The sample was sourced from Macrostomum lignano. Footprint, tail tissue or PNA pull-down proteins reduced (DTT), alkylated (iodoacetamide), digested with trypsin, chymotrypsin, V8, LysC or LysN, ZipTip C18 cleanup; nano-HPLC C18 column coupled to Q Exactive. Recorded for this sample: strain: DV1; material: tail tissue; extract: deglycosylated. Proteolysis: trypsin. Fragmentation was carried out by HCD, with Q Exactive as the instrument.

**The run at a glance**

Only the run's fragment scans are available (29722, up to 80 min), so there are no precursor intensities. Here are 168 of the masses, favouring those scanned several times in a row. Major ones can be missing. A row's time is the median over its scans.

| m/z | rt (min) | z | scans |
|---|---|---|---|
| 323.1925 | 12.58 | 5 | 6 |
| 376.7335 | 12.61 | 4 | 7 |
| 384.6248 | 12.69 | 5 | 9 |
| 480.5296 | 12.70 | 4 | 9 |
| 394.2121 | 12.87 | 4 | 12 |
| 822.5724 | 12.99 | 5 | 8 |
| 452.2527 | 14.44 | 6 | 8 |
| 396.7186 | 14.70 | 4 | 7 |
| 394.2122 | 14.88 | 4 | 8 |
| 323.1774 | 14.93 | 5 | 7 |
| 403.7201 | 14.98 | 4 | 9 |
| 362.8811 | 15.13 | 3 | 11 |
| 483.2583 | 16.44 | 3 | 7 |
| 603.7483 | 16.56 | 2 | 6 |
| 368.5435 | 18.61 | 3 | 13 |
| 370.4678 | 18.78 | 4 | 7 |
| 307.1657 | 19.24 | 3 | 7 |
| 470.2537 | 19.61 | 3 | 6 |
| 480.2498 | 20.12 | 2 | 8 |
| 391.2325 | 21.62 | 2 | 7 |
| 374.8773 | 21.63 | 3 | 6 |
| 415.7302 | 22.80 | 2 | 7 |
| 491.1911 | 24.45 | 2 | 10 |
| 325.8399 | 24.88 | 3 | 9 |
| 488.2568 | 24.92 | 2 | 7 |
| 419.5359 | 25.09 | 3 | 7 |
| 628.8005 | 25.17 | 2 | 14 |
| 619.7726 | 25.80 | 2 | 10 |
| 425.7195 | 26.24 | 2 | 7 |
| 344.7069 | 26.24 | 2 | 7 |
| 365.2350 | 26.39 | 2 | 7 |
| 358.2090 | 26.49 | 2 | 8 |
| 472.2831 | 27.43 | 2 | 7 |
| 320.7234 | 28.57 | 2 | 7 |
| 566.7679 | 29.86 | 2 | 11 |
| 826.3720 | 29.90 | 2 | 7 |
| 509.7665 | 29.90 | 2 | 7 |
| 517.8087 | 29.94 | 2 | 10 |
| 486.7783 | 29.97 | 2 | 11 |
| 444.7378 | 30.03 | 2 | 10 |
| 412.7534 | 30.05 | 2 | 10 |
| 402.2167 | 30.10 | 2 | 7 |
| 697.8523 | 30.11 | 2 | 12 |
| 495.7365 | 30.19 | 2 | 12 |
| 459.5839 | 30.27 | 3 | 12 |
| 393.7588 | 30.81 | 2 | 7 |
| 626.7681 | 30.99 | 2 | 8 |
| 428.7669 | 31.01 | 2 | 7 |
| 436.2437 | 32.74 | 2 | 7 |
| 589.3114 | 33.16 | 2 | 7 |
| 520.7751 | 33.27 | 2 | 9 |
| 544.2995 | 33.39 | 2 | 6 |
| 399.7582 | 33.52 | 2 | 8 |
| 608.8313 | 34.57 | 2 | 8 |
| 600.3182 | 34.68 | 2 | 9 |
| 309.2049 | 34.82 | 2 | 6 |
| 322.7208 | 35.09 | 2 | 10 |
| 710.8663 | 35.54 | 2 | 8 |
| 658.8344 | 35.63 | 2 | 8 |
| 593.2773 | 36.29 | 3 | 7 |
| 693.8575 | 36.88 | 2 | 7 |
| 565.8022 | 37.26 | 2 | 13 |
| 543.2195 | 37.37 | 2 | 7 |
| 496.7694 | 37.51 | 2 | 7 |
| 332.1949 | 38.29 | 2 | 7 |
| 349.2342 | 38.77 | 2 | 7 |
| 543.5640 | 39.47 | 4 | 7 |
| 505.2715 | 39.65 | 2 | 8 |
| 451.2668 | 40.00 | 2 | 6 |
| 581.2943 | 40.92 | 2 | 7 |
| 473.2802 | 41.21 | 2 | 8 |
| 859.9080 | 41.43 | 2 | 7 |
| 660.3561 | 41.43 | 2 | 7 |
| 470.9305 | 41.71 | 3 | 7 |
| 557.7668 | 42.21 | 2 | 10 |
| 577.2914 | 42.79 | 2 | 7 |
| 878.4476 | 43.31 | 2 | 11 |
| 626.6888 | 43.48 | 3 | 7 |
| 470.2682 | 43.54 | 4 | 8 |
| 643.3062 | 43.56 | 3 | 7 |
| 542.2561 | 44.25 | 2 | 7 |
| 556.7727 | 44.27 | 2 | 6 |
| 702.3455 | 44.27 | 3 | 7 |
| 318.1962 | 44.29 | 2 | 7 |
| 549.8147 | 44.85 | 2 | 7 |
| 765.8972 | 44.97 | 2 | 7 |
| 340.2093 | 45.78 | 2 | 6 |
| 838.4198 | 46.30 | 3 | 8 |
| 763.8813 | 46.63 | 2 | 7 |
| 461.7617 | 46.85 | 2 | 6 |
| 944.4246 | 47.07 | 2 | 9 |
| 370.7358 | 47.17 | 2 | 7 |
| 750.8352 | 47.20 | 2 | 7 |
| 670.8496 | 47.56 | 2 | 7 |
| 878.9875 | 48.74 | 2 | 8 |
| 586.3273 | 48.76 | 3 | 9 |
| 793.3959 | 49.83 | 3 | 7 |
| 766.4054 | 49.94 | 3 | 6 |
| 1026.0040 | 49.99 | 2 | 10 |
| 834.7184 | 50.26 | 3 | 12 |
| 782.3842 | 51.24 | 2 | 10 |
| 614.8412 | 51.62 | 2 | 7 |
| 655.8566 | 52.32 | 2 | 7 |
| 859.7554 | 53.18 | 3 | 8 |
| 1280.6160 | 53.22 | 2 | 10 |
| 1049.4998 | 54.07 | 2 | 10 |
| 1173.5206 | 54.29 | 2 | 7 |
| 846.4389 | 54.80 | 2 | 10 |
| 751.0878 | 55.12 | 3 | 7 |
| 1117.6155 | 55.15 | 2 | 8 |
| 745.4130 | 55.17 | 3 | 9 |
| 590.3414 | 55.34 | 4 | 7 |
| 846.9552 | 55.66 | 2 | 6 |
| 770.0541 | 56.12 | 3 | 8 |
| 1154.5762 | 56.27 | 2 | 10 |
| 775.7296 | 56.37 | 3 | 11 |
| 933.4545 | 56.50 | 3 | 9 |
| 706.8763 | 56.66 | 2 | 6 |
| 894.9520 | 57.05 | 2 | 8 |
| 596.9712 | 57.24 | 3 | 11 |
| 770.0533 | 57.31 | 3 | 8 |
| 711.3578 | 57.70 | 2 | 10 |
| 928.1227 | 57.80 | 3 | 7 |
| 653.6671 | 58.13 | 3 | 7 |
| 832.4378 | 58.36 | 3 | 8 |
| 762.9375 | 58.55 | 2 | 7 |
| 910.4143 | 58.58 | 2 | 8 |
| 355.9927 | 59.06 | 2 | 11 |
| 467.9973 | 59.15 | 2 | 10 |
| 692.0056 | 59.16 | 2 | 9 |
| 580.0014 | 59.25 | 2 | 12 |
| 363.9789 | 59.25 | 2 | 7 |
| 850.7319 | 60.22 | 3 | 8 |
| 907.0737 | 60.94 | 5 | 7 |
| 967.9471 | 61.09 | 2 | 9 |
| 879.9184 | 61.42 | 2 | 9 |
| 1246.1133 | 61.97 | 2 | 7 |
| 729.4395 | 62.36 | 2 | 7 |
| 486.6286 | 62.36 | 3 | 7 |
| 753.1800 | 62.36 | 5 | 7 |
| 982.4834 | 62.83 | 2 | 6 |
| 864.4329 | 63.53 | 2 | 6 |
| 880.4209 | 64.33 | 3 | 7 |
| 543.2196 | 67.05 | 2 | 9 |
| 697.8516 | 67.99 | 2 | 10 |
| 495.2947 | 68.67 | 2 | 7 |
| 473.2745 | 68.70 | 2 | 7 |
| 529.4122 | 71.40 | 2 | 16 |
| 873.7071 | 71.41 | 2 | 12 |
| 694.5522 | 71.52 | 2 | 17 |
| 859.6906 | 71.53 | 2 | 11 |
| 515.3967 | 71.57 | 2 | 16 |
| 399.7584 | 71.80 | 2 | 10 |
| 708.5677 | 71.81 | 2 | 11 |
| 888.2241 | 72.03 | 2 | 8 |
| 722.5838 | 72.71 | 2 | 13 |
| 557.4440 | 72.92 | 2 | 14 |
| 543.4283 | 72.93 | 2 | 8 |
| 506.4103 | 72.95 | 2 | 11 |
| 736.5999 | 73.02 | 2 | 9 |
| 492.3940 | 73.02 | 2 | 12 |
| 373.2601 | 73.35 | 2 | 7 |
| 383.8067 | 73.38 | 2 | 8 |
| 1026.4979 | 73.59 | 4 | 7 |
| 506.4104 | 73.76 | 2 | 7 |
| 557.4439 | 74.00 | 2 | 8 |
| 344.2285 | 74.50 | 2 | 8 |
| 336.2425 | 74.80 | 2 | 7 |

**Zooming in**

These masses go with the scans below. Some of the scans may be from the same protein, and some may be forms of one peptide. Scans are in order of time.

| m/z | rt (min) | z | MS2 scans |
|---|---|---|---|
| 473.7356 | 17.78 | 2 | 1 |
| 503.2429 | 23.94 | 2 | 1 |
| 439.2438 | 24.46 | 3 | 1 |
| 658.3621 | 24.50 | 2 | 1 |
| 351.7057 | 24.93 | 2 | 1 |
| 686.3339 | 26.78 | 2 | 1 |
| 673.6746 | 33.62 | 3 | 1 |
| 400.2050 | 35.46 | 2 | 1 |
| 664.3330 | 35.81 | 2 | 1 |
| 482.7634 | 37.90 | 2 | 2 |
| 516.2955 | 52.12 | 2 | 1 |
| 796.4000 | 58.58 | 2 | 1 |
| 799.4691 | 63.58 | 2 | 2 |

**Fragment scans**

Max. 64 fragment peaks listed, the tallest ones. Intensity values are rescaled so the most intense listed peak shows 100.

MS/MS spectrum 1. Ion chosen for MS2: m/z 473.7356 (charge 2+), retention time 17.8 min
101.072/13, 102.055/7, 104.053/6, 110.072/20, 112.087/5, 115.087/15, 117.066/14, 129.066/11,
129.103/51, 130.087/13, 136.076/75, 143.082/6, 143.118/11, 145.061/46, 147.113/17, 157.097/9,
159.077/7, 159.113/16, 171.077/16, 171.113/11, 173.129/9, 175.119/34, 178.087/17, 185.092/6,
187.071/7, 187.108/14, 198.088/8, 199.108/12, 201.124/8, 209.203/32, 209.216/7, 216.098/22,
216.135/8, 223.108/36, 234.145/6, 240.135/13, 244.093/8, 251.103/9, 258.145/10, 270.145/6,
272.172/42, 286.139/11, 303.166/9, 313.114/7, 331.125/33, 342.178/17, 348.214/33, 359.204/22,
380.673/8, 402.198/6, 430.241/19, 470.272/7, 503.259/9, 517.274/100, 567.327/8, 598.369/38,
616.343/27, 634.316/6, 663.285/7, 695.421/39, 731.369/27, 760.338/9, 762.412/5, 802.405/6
Putative peptide: SGADVSAPSR, probability 99%
From: Poly [ADP-ribose] polymerase (BOX15_Mlig008149g1, A0A267EC03)
Peak labels:
m/z 517.274: y5
m/z 145.061: b2
m/z 175.119: y1
m/z 331.125: b4
m/z 731.369: y7
m/z 616.343: y6
m/z 216.098: b3
m/z 359.204: y3
m/z 430.241: y4
m/z 342.178: y3-NH3
m/z 117.066: a2
m/z 240.135: int(VSA-H2O)
m/z 286.139: int(ADV)
m/z 258.145: int(VSA)
m/z 198.088: b3-H2O
m/z 244.093: int(GAD)
m/z 313.114: b4-H2O
m/z 802.405: y8
m/z 112.087: imm(R-NH3)

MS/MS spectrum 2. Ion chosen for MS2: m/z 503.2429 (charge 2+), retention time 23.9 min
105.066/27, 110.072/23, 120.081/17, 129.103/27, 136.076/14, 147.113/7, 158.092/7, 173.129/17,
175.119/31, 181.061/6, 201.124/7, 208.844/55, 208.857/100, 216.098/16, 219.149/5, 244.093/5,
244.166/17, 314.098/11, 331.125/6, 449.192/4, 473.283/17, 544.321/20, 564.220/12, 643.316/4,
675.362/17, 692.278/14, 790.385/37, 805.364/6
Putative peptide: SQDMAGAGLR, probability 95%
From: RNA helicase (BOX15_Mlig028059g1, A0A267FQK4)
Peak labels:
m/z 790.385: y8
m/z 175.119: y1
m/z 544.321: y6
m/z 675.362: y7
m/z 473.283: y5
m/z 216.098: b2
m/z 314.098: b3-NH3
m/z 158.092: y1-NH3
m/z 331.125: b3

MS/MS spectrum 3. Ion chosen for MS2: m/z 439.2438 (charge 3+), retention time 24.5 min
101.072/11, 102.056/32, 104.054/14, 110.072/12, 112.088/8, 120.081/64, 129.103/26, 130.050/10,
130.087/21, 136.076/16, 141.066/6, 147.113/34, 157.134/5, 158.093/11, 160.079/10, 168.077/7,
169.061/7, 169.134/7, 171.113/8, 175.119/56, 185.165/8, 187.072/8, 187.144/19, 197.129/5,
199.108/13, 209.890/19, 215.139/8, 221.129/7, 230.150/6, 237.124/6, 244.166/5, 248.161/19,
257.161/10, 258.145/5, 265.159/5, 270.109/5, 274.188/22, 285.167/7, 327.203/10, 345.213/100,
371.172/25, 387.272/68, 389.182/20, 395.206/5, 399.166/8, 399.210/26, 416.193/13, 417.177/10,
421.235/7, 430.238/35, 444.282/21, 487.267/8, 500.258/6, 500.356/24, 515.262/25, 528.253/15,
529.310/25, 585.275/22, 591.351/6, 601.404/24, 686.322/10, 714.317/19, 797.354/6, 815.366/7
Putative peptide: RQNEGETIIVR as its M+1 isotope, probability 99%
From: RRM domain-containing protein (BOX15_Mlig012318g1, A0A267GXP1)
Peak labels:
m/z 387.272: y3
m/z 175.119: y1
m/z 102.056: imm(E)
m/z 399.210: b3
m/z 601.404: y5
m/z 500.356: y4
m/z 585.275: b5
m/z 274.188: y2
m/z 714.317: b6
m/z 528.253: b4
m/z 101.072: imm(Q)
m/z 158.093: y1-NH3
m/z 686.322: a6
m/z 257.161: y2-NH3
m/z 112.088: imm(R-NH3)
m/z 285.167: b2
m/z 815.366: b7
m/z 797.354: b7-H2O
m/z 500.258: a4

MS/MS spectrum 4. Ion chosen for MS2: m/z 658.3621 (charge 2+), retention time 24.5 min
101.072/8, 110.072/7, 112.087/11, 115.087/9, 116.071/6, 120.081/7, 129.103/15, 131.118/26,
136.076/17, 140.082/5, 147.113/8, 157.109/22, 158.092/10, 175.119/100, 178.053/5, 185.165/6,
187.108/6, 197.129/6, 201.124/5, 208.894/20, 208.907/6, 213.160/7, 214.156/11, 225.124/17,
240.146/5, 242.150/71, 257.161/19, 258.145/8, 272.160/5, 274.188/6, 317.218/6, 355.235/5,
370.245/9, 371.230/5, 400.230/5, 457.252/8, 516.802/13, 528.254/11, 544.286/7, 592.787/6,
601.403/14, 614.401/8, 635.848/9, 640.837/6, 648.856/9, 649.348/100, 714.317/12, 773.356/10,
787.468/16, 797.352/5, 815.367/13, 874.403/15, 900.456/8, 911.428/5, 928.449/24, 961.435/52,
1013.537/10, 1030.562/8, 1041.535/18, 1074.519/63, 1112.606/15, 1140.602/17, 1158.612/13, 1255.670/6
Putative peptide: RQNEGETIIVR as its M+1 isotope, probability 99%
From: RRM domain-containing protein (BOX15_Mlig012318g1, A0A267GXP1)
Peak labels:
m/z 175.119: y1
m/z 649.348: p-NH3++
m/z 928.449: b8
m/z 157.109: y1-H2O
m/z 257.161: y2-NH3
m/z 1041.535: b9
m/z 1140.602: b10
m/z 787.468: y7
m/z 1112.606: a10
m/z 601.403: y5
m/z 1158.612: y10
m/z 815.367: b7
m/z 714.317: b6
m/z 528.254: b4
m/z 112.087: imm(R-NH3)
m/z 158.092: y1-NH3
m/z 1013.537: y9-NH3
m/z 648.856: p-H2O++
m/z 370.245: y3-NH3
m/z 900.456: a8
m/z 1030.562: y9
m/z 101.072: imm(Q)
m/z 213.160: int(IV)
m/z 274.188: y2
m/z 185.165: int(IV-CO)
m/z 797.352: b7-H2O
m/z 911.428: b8-NH3

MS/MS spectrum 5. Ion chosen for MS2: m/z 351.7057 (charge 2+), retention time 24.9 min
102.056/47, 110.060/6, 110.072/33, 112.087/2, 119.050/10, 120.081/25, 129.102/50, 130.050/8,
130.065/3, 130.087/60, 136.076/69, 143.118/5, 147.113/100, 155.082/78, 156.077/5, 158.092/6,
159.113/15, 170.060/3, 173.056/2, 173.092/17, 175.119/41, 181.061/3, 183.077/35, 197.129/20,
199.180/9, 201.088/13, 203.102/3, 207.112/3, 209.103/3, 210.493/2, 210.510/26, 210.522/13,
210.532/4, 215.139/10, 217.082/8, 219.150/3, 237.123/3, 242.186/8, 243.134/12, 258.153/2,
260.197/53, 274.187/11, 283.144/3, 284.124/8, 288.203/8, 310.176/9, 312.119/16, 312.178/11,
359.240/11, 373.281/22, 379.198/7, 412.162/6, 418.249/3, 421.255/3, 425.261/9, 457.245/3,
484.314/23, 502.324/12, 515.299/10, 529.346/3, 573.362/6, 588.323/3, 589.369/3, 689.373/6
Putative peptide: no peptide assigned

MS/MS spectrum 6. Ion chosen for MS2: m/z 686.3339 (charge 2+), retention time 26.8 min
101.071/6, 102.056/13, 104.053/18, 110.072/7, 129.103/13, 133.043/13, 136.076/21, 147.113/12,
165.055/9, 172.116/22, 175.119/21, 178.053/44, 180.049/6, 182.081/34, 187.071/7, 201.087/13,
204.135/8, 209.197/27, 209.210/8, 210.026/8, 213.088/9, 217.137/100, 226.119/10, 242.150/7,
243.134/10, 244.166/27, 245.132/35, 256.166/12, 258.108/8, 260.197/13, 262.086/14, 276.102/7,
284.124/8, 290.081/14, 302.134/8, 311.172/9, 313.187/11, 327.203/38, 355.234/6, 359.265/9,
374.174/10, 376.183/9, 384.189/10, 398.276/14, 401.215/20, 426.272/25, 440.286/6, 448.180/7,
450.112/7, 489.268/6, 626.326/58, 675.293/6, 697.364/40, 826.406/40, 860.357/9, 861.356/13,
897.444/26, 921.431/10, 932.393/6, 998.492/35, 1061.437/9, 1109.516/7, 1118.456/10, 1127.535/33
Putative peptide: MLETAEAPQPER, probability 99%
From: RRM domain-containing protein (BOX15_Mlig012318g1, A0A267GXP1)
Peak labels:
m/z 217.137: a2
m/z 626.326: y5
m/z 697.364: y6
m/z 826.406: y7
m/z 998.492: y9
m/z 245.132: b2
m/z 1127.535: y10
m/z 897.444: y8
m/z 175.119: y1
m/z 401.215: y3
m/z 104.053: imm(M)
m/z 102.056: imm(E)
m/z 201.087: int(AE)
m/z 226.119: int(PQ)
m/z 384.189: y3-NH3
m/z 243.134: int(LE)
m/z 374.174: b3
m/z 284.124: int(ETA-H2O)
m/z 302.134: int(ETA)
m/z 1109.516: y10-H2O
m/z 101.071: imm(Q)

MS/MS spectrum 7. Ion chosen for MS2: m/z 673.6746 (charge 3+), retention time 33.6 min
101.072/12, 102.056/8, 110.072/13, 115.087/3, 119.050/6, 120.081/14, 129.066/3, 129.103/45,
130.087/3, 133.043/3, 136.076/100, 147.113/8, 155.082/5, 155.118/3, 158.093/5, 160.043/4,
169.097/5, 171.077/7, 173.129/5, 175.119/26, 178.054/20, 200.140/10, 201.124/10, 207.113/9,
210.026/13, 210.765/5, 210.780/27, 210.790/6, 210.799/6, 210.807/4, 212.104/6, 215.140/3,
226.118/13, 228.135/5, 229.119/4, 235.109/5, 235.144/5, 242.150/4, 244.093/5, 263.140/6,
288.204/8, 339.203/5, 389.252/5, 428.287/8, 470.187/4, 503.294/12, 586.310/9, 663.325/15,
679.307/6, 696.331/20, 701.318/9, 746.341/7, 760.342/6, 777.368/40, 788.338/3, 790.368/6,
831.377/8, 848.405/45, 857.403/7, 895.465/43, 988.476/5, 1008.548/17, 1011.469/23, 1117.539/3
Putative peptide: AKPQLNGADIYANC(+57.02)NTLR, probability 99%
From: RRM domain-containing protein (BOX15_Mlig012318g1, A0A267GXP1)
Peak labels:
m/z 136.076: imm(Y)
m/z 848.405: y7
m/z 895.465: b9
m/z 777.368: y6
m/z 175.119: y1
m/z 1011.469: y8
m/z 1008.548: b10
m/z 663.325: y5
m/z 226.118: int(PQ)
m/z 101.072: imm(Q)
m/z 503.294: y4
m/z 200.140: b2
m/z 201.124: int(DI-CO)
m/z 207.113: int(YA-CO)
m/z 586.310: b11++
m/z 288.204: y2
m/z 831.377: y7-NH3
m/z 857.403: b16-H2O++
m/z 760.342: y6-NH3
m/z 339.203: int(PQL)
m/z 228.135: int(LN)
m/z 389.252: y3
m/z 235.109: int(YA)
m/z 158.093: y1-NH3
m/z 244.093: int(GAD)
m/z 229.119: int(DI)
m/z 242.150: int(QL)
m/z 215.140: int(TL)
m/z 133.043: imm(C(cam))
m/z 129.066: int(GA)

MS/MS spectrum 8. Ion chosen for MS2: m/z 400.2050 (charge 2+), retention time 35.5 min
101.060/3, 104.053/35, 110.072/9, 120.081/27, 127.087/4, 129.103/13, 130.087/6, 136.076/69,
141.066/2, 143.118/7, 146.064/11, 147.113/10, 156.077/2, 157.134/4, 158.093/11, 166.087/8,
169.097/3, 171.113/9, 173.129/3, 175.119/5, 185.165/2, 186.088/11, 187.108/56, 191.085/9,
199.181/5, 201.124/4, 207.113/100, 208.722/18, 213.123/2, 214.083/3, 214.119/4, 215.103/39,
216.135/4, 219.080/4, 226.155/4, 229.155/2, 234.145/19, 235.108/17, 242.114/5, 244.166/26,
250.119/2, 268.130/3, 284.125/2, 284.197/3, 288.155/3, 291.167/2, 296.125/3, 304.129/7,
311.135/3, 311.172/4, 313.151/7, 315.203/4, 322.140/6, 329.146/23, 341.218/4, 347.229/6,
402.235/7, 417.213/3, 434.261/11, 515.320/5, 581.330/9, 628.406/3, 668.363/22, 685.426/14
Putative peptide: MSFSLSK, probability 99%
From: RRM domain-containing protein (BOX15_Mlig012318g1, A0A267GXP1)
Peak labels:
m/z 104.053: imm(M)
m/z 120.081: imm(F)
m/z 668.363: y6
m/z 234.145: y2
m/z 129.103: y1-H2O
m/z 434.261: y4
m/z 147.113: y1
m/z 191.085: a2
m/z 581.330: y5
m/z 304.129: int(SFS-H2O)
m/z 130.087: y1-NH3
m/z 347.229: y3
m/z 322.140: int(SFS)
m/z 216.135: y2-H2O
m/z 219.080: b2
m/z 288.155: int(SLS)
m/z 291.167: y5++

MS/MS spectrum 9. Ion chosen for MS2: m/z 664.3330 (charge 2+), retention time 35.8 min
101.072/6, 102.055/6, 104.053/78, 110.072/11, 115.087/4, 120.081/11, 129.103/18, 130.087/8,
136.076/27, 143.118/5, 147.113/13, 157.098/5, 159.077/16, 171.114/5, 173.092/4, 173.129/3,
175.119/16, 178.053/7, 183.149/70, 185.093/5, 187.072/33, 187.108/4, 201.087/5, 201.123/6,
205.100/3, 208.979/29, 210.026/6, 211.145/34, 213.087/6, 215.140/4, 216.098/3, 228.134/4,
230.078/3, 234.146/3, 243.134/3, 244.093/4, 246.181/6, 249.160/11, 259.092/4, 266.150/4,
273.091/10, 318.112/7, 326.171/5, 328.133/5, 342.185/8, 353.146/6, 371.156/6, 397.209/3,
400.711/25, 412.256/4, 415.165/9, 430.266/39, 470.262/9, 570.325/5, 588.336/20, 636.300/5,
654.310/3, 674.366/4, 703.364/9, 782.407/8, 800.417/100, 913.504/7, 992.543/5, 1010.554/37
Putative peptide: DAMPLPDGTPSVK, probability 99%
From: RRM domain-containing protein (BOX15_Mlig012318g1, A0A267GXP1)
Peak labels:
m/z 800.417: y8
m/z 104.053: imm(M)
m/z 183.149: int(PL-CO)
m/z 430.266: y4
m/z 1010.554: y10
m/z 211.145: int(PL)
m/z 187.072: b2
m/z 400.711: y8++
m/z 588.336: y6
m/z 129.103: y1-H2O
m/z 159.077: a2
m/z 147.113: y1
m/z 703.364: y7
m/z 415.165: b4
m/z 342.185: int(MPL)
m/z 130.087: y1-NH3
m/z 782.407: y8-H2O
m/z 318.112: b3
m/z 913.504: y9
m/z 213.087: int(PD)
m/z 371.156: int(PDGT)
m/z 246.181: y2
m/z 992.543: y10-H2O
m/z 570.325: y6-H2O
m/z 185.093: int(PS)
m/z 157.098: int(PS-CO)
m/z 326.171: int(LPD)
m/z 412.256: y4-H2O
m/z 187.108: int(SV)

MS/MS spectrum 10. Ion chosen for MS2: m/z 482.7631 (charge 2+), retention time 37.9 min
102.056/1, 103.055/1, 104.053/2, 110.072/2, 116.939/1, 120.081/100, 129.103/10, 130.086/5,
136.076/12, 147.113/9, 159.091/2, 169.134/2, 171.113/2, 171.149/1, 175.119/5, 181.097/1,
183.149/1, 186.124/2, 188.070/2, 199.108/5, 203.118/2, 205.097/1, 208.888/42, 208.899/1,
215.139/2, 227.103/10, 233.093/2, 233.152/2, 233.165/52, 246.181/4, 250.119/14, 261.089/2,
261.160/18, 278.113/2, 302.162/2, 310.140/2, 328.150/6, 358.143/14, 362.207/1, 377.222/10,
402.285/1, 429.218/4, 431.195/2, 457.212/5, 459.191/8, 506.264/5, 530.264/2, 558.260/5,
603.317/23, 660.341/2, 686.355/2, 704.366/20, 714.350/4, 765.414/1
Putative peptide: FLTPEMVK, probability 99%
From: RRM domain-containing protein (BOX15_Mlig012318g1, A0A267GXP1)
Peak labels:
m/z 120.081: imm(F)
m/z 233.165: a2
m/z 603.317: y5
m/z 704.366: y6
m/z 261.160: b2
m/z 358.143: int(PEM)
m/z 227.103: int(PE)
m/z 377.222: y3
m/z 129.103: y1-H2O
m/z 147.113: y1
m/z 459.191: int(TPEM)
m/z 328.150: int(TPE)
m/z 199.108: int(TP)
m/z 457.212: int(PEMV)
m/z 130.086: y1-NH3
m/z 506.264: y4
m/z 246.181: y2
m/z 171.113: int(TP-CO)
m/z 310.140: int(TPE-H2O)
m/z 686.355: y6-H2O
m/z 261.089: int(EM)
m/z 215.139: int(LT)
m/z 104.053: imm(M)
m/z 302.162: y5++
m/z 362.207: b3
m/z 181.097: int(TP-H2O)
m/z 102.056: imm(E)

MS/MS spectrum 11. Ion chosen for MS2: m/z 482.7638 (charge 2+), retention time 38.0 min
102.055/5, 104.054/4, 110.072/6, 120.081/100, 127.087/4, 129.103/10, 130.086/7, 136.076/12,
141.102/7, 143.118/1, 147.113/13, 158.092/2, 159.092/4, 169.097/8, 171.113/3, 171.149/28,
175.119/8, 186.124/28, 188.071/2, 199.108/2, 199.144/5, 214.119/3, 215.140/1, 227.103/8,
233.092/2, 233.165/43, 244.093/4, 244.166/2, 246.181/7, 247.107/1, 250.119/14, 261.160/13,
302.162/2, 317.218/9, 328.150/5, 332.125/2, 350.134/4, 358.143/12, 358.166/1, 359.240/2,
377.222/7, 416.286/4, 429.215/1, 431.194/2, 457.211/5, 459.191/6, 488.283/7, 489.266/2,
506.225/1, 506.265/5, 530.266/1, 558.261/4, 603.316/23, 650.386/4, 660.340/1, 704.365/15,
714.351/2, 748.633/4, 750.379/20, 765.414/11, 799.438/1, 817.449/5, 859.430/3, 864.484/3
Same precursor as scan 10 and at about the same time. Shared peaks include that scan's b2, y1, y2, y3, y4, y5, y5++ and y6.
Putative peptide: FLTPEMVK, probability 99%
From: RRM domain-containing protein (BOX15_Mlig012318g1, A0A267GXP1)
Peak labels:
m/z 120.081: imm(F)
m/z 233.165: a2
m/z 603.316: y5
m/z 704.365: y6
m/z 147.113: y1
m/z 261.160: b2
m/z 358.143: int(PEM)
m/z 129.103: y1-H2O
m/z 227.103: int(PE)
m/z 130.086: y1-NH3
m/z 246.181: y2
m/z 377.222: y3
m/z 459.191: int(TPEM)
m/z 102.055: imm(E)
m/z 506.265: y4
m/z 328.150: int(TPE)
m/z 817.449: y7
m/z 457.211: int(PEMV)
m/z 104.054: imm(M)
m/z 171.113: int(TP-CO)
m/z 302.162: y5++
m/z 199.108: int(TP)
m/z 799.438: y7-H2O
m/z 215.140: int(LT)

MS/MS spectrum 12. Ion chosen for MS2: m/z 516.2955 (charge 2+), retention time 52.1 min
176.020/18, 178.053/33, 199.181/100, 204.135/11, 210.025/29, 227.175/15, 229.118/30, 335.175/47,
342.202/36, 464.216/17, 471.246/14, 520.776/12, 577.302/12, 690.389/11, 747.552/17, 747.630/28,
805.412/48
Putative peptide: LLDLLEMGK, probability 99%
From: RNA helicase (BOX15_Mlig028059g1, A0A267FQK4)
Peak labels:
m/z 199.181: a2
m/z 805.412: y7
m/z 335.175: y3
m/z 342.202: b3
m/z 229.118: int(LD)
m/z 464.216: y4
m/z 227.175: b2
m/z 471.246: int(DLLE)
m/z 577.302: y5
m/z 690.389: y6
m/z 204.135: y2

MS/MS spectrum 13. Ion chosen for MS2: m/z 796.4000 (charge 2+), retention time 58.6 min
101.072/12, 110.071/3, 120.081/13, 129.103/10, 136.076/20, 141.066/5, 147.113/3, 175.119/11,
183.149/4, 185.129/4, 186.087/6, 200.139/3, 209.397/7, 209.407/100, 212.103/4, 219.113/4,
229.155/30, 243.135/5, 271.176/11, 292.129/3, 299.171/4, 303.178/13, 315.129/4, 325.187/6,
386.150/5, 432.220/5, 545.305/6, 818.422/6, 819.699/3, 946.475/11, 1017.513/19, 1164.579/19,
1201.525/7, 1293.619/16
Putative peptide: GGAIEFAQC(+57.02)LLEAGR, probability 99%
From: GRAM domain-containing protein (BOX15_Mlig024008g1, A0A267DJT7)
Peak labels:
m/z 1164.579: y10
m/z 1017.513: y9
m/z 1293.619: y11
m/z 120.081: imm(F)
m/z 303.178: y3
m/z 101.072: imm(Q)
m/z 946.475: y8
m/z 271.176: a4
m/z 175.119: y1
m/z 545.305: y5
m/z 186.087: b3
m/z 818.422: y7
m/z 432.220: y4
m/z 299.171: b4

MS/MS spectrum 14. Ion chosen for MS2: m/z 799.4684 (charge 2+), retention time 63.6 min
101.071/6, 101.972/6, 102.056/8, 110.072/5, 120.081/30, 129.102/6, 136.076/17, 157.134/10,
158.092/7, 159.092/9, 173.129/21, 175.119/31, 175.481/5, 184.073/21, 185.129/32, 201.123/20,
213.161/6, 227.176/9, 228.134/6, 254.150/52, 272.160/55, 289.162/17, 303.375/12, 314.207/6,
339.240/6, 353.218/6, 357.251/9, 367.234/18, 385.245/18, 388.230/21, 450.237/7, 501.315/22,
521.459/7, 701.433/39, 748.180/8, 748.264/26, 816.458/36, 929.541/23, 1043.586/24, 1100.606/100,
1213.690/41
Putative peptide: LASLLGNLDSLIVNR, probability 99%
From: Beta-galactosidase (A0A1I8HPV3)
Peak labels:
m/z 1100.606: y10
m/z 272.160: b3
m/z 254.150: b3-H2O
m/z 1213.690: y11
m/z 701.433: y6
m/z 816.458: y7
m/z 185.129: b2
m/z 175.119: y1
m/z 1043.586: y9
m/z 929.541: y8
m/z 501.315: y4
m/z 173.129: int(SL-CO)
m/z 388.230: y3
m/z 201.123: int(SL)
m/z 385.245: b4
m/z 367.234: b4-H2O
m/z 289.162: y2
m/z 157.134: a2
m/z 227.176: int(LL)
m/z 357.251: a4
m/z 158.092: y1-NH3
m/z 228.134: int(NL)
m/z 314.207: int(SLL)
m/z 213.161: int(IV)

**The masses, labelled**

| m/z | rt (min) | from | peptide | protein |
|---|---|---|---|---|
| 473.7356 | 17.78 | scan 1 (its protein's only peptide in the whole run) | SGADVSAPSR | Poly [ADP-ribose] polymerase (A0A267EC03) (rests on one peptide) |
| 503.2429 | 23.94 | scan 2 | SQDMAGAGLR | RNA helicase (A0A267FQK4) |
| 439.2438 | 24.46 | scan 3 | RQNEGETIIVR as its M+1 isotope | RRM domain-containing protein (A0A267GXP1) |
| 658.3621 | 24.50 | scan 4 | RQNEGETIIVR as its M+1 isotope | RRM domain-containing protein (A0A267GXP1) |
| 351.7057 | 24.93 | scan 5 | unlabelled | - |
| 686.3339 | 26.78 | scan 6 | MLETAEAPQPER | RRM domain-containing protein (A0A267GXP1) |
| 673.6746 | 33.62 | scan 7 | AKPQLNGADIYANC(+57.02)NTLR | RRM domain-containing protein (A0A267GXP1) |
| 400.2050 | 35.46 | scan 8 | MSFSLSK | RRM domain-containing protein (A0A267GXP1) |
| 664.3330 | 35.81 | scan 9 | DAMPLPDGTPSVK | RRM domain-containing protein (A0A267GXP1) |
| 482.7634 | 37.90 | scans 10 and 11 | FLTPEMVK | RRM domain-containing protein (A0A267GXP1) |
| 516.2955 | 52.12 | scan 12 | LLDLLEMGK | RNA helicase (A0A267FQK4) |
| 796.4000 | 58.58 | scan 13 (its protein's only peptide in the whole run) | GGAIEFAQC(+57.02)LLEAGR | GRAM domain-containing protein (A0A267DJT7) (rests on one peptide) |
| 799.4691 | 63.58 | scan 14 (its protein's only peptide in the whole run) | LASLLGNLDSLIVNR | Beta-galactosidase (A0A1I8HPV3) (rests on one peptide) |

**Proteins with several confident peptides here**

- Scans 2 and 12: 2 peptides of RNA helicase (BOX15_Mlig028059g1, A0A267FQK4). These scans cover residues 65-74 and 260-268 of its 673 residues.
- Scans 3, 4, 6, 7, 8, 9, 10 and 11: 6 peptides of RRM domain-containing protein (BOX15_Mlig012318g1, A0A267GXP1). These scans cover residues 74-84, 167-184, 425-437, 450-457, 485-496 and 540-546 of its 563 residues.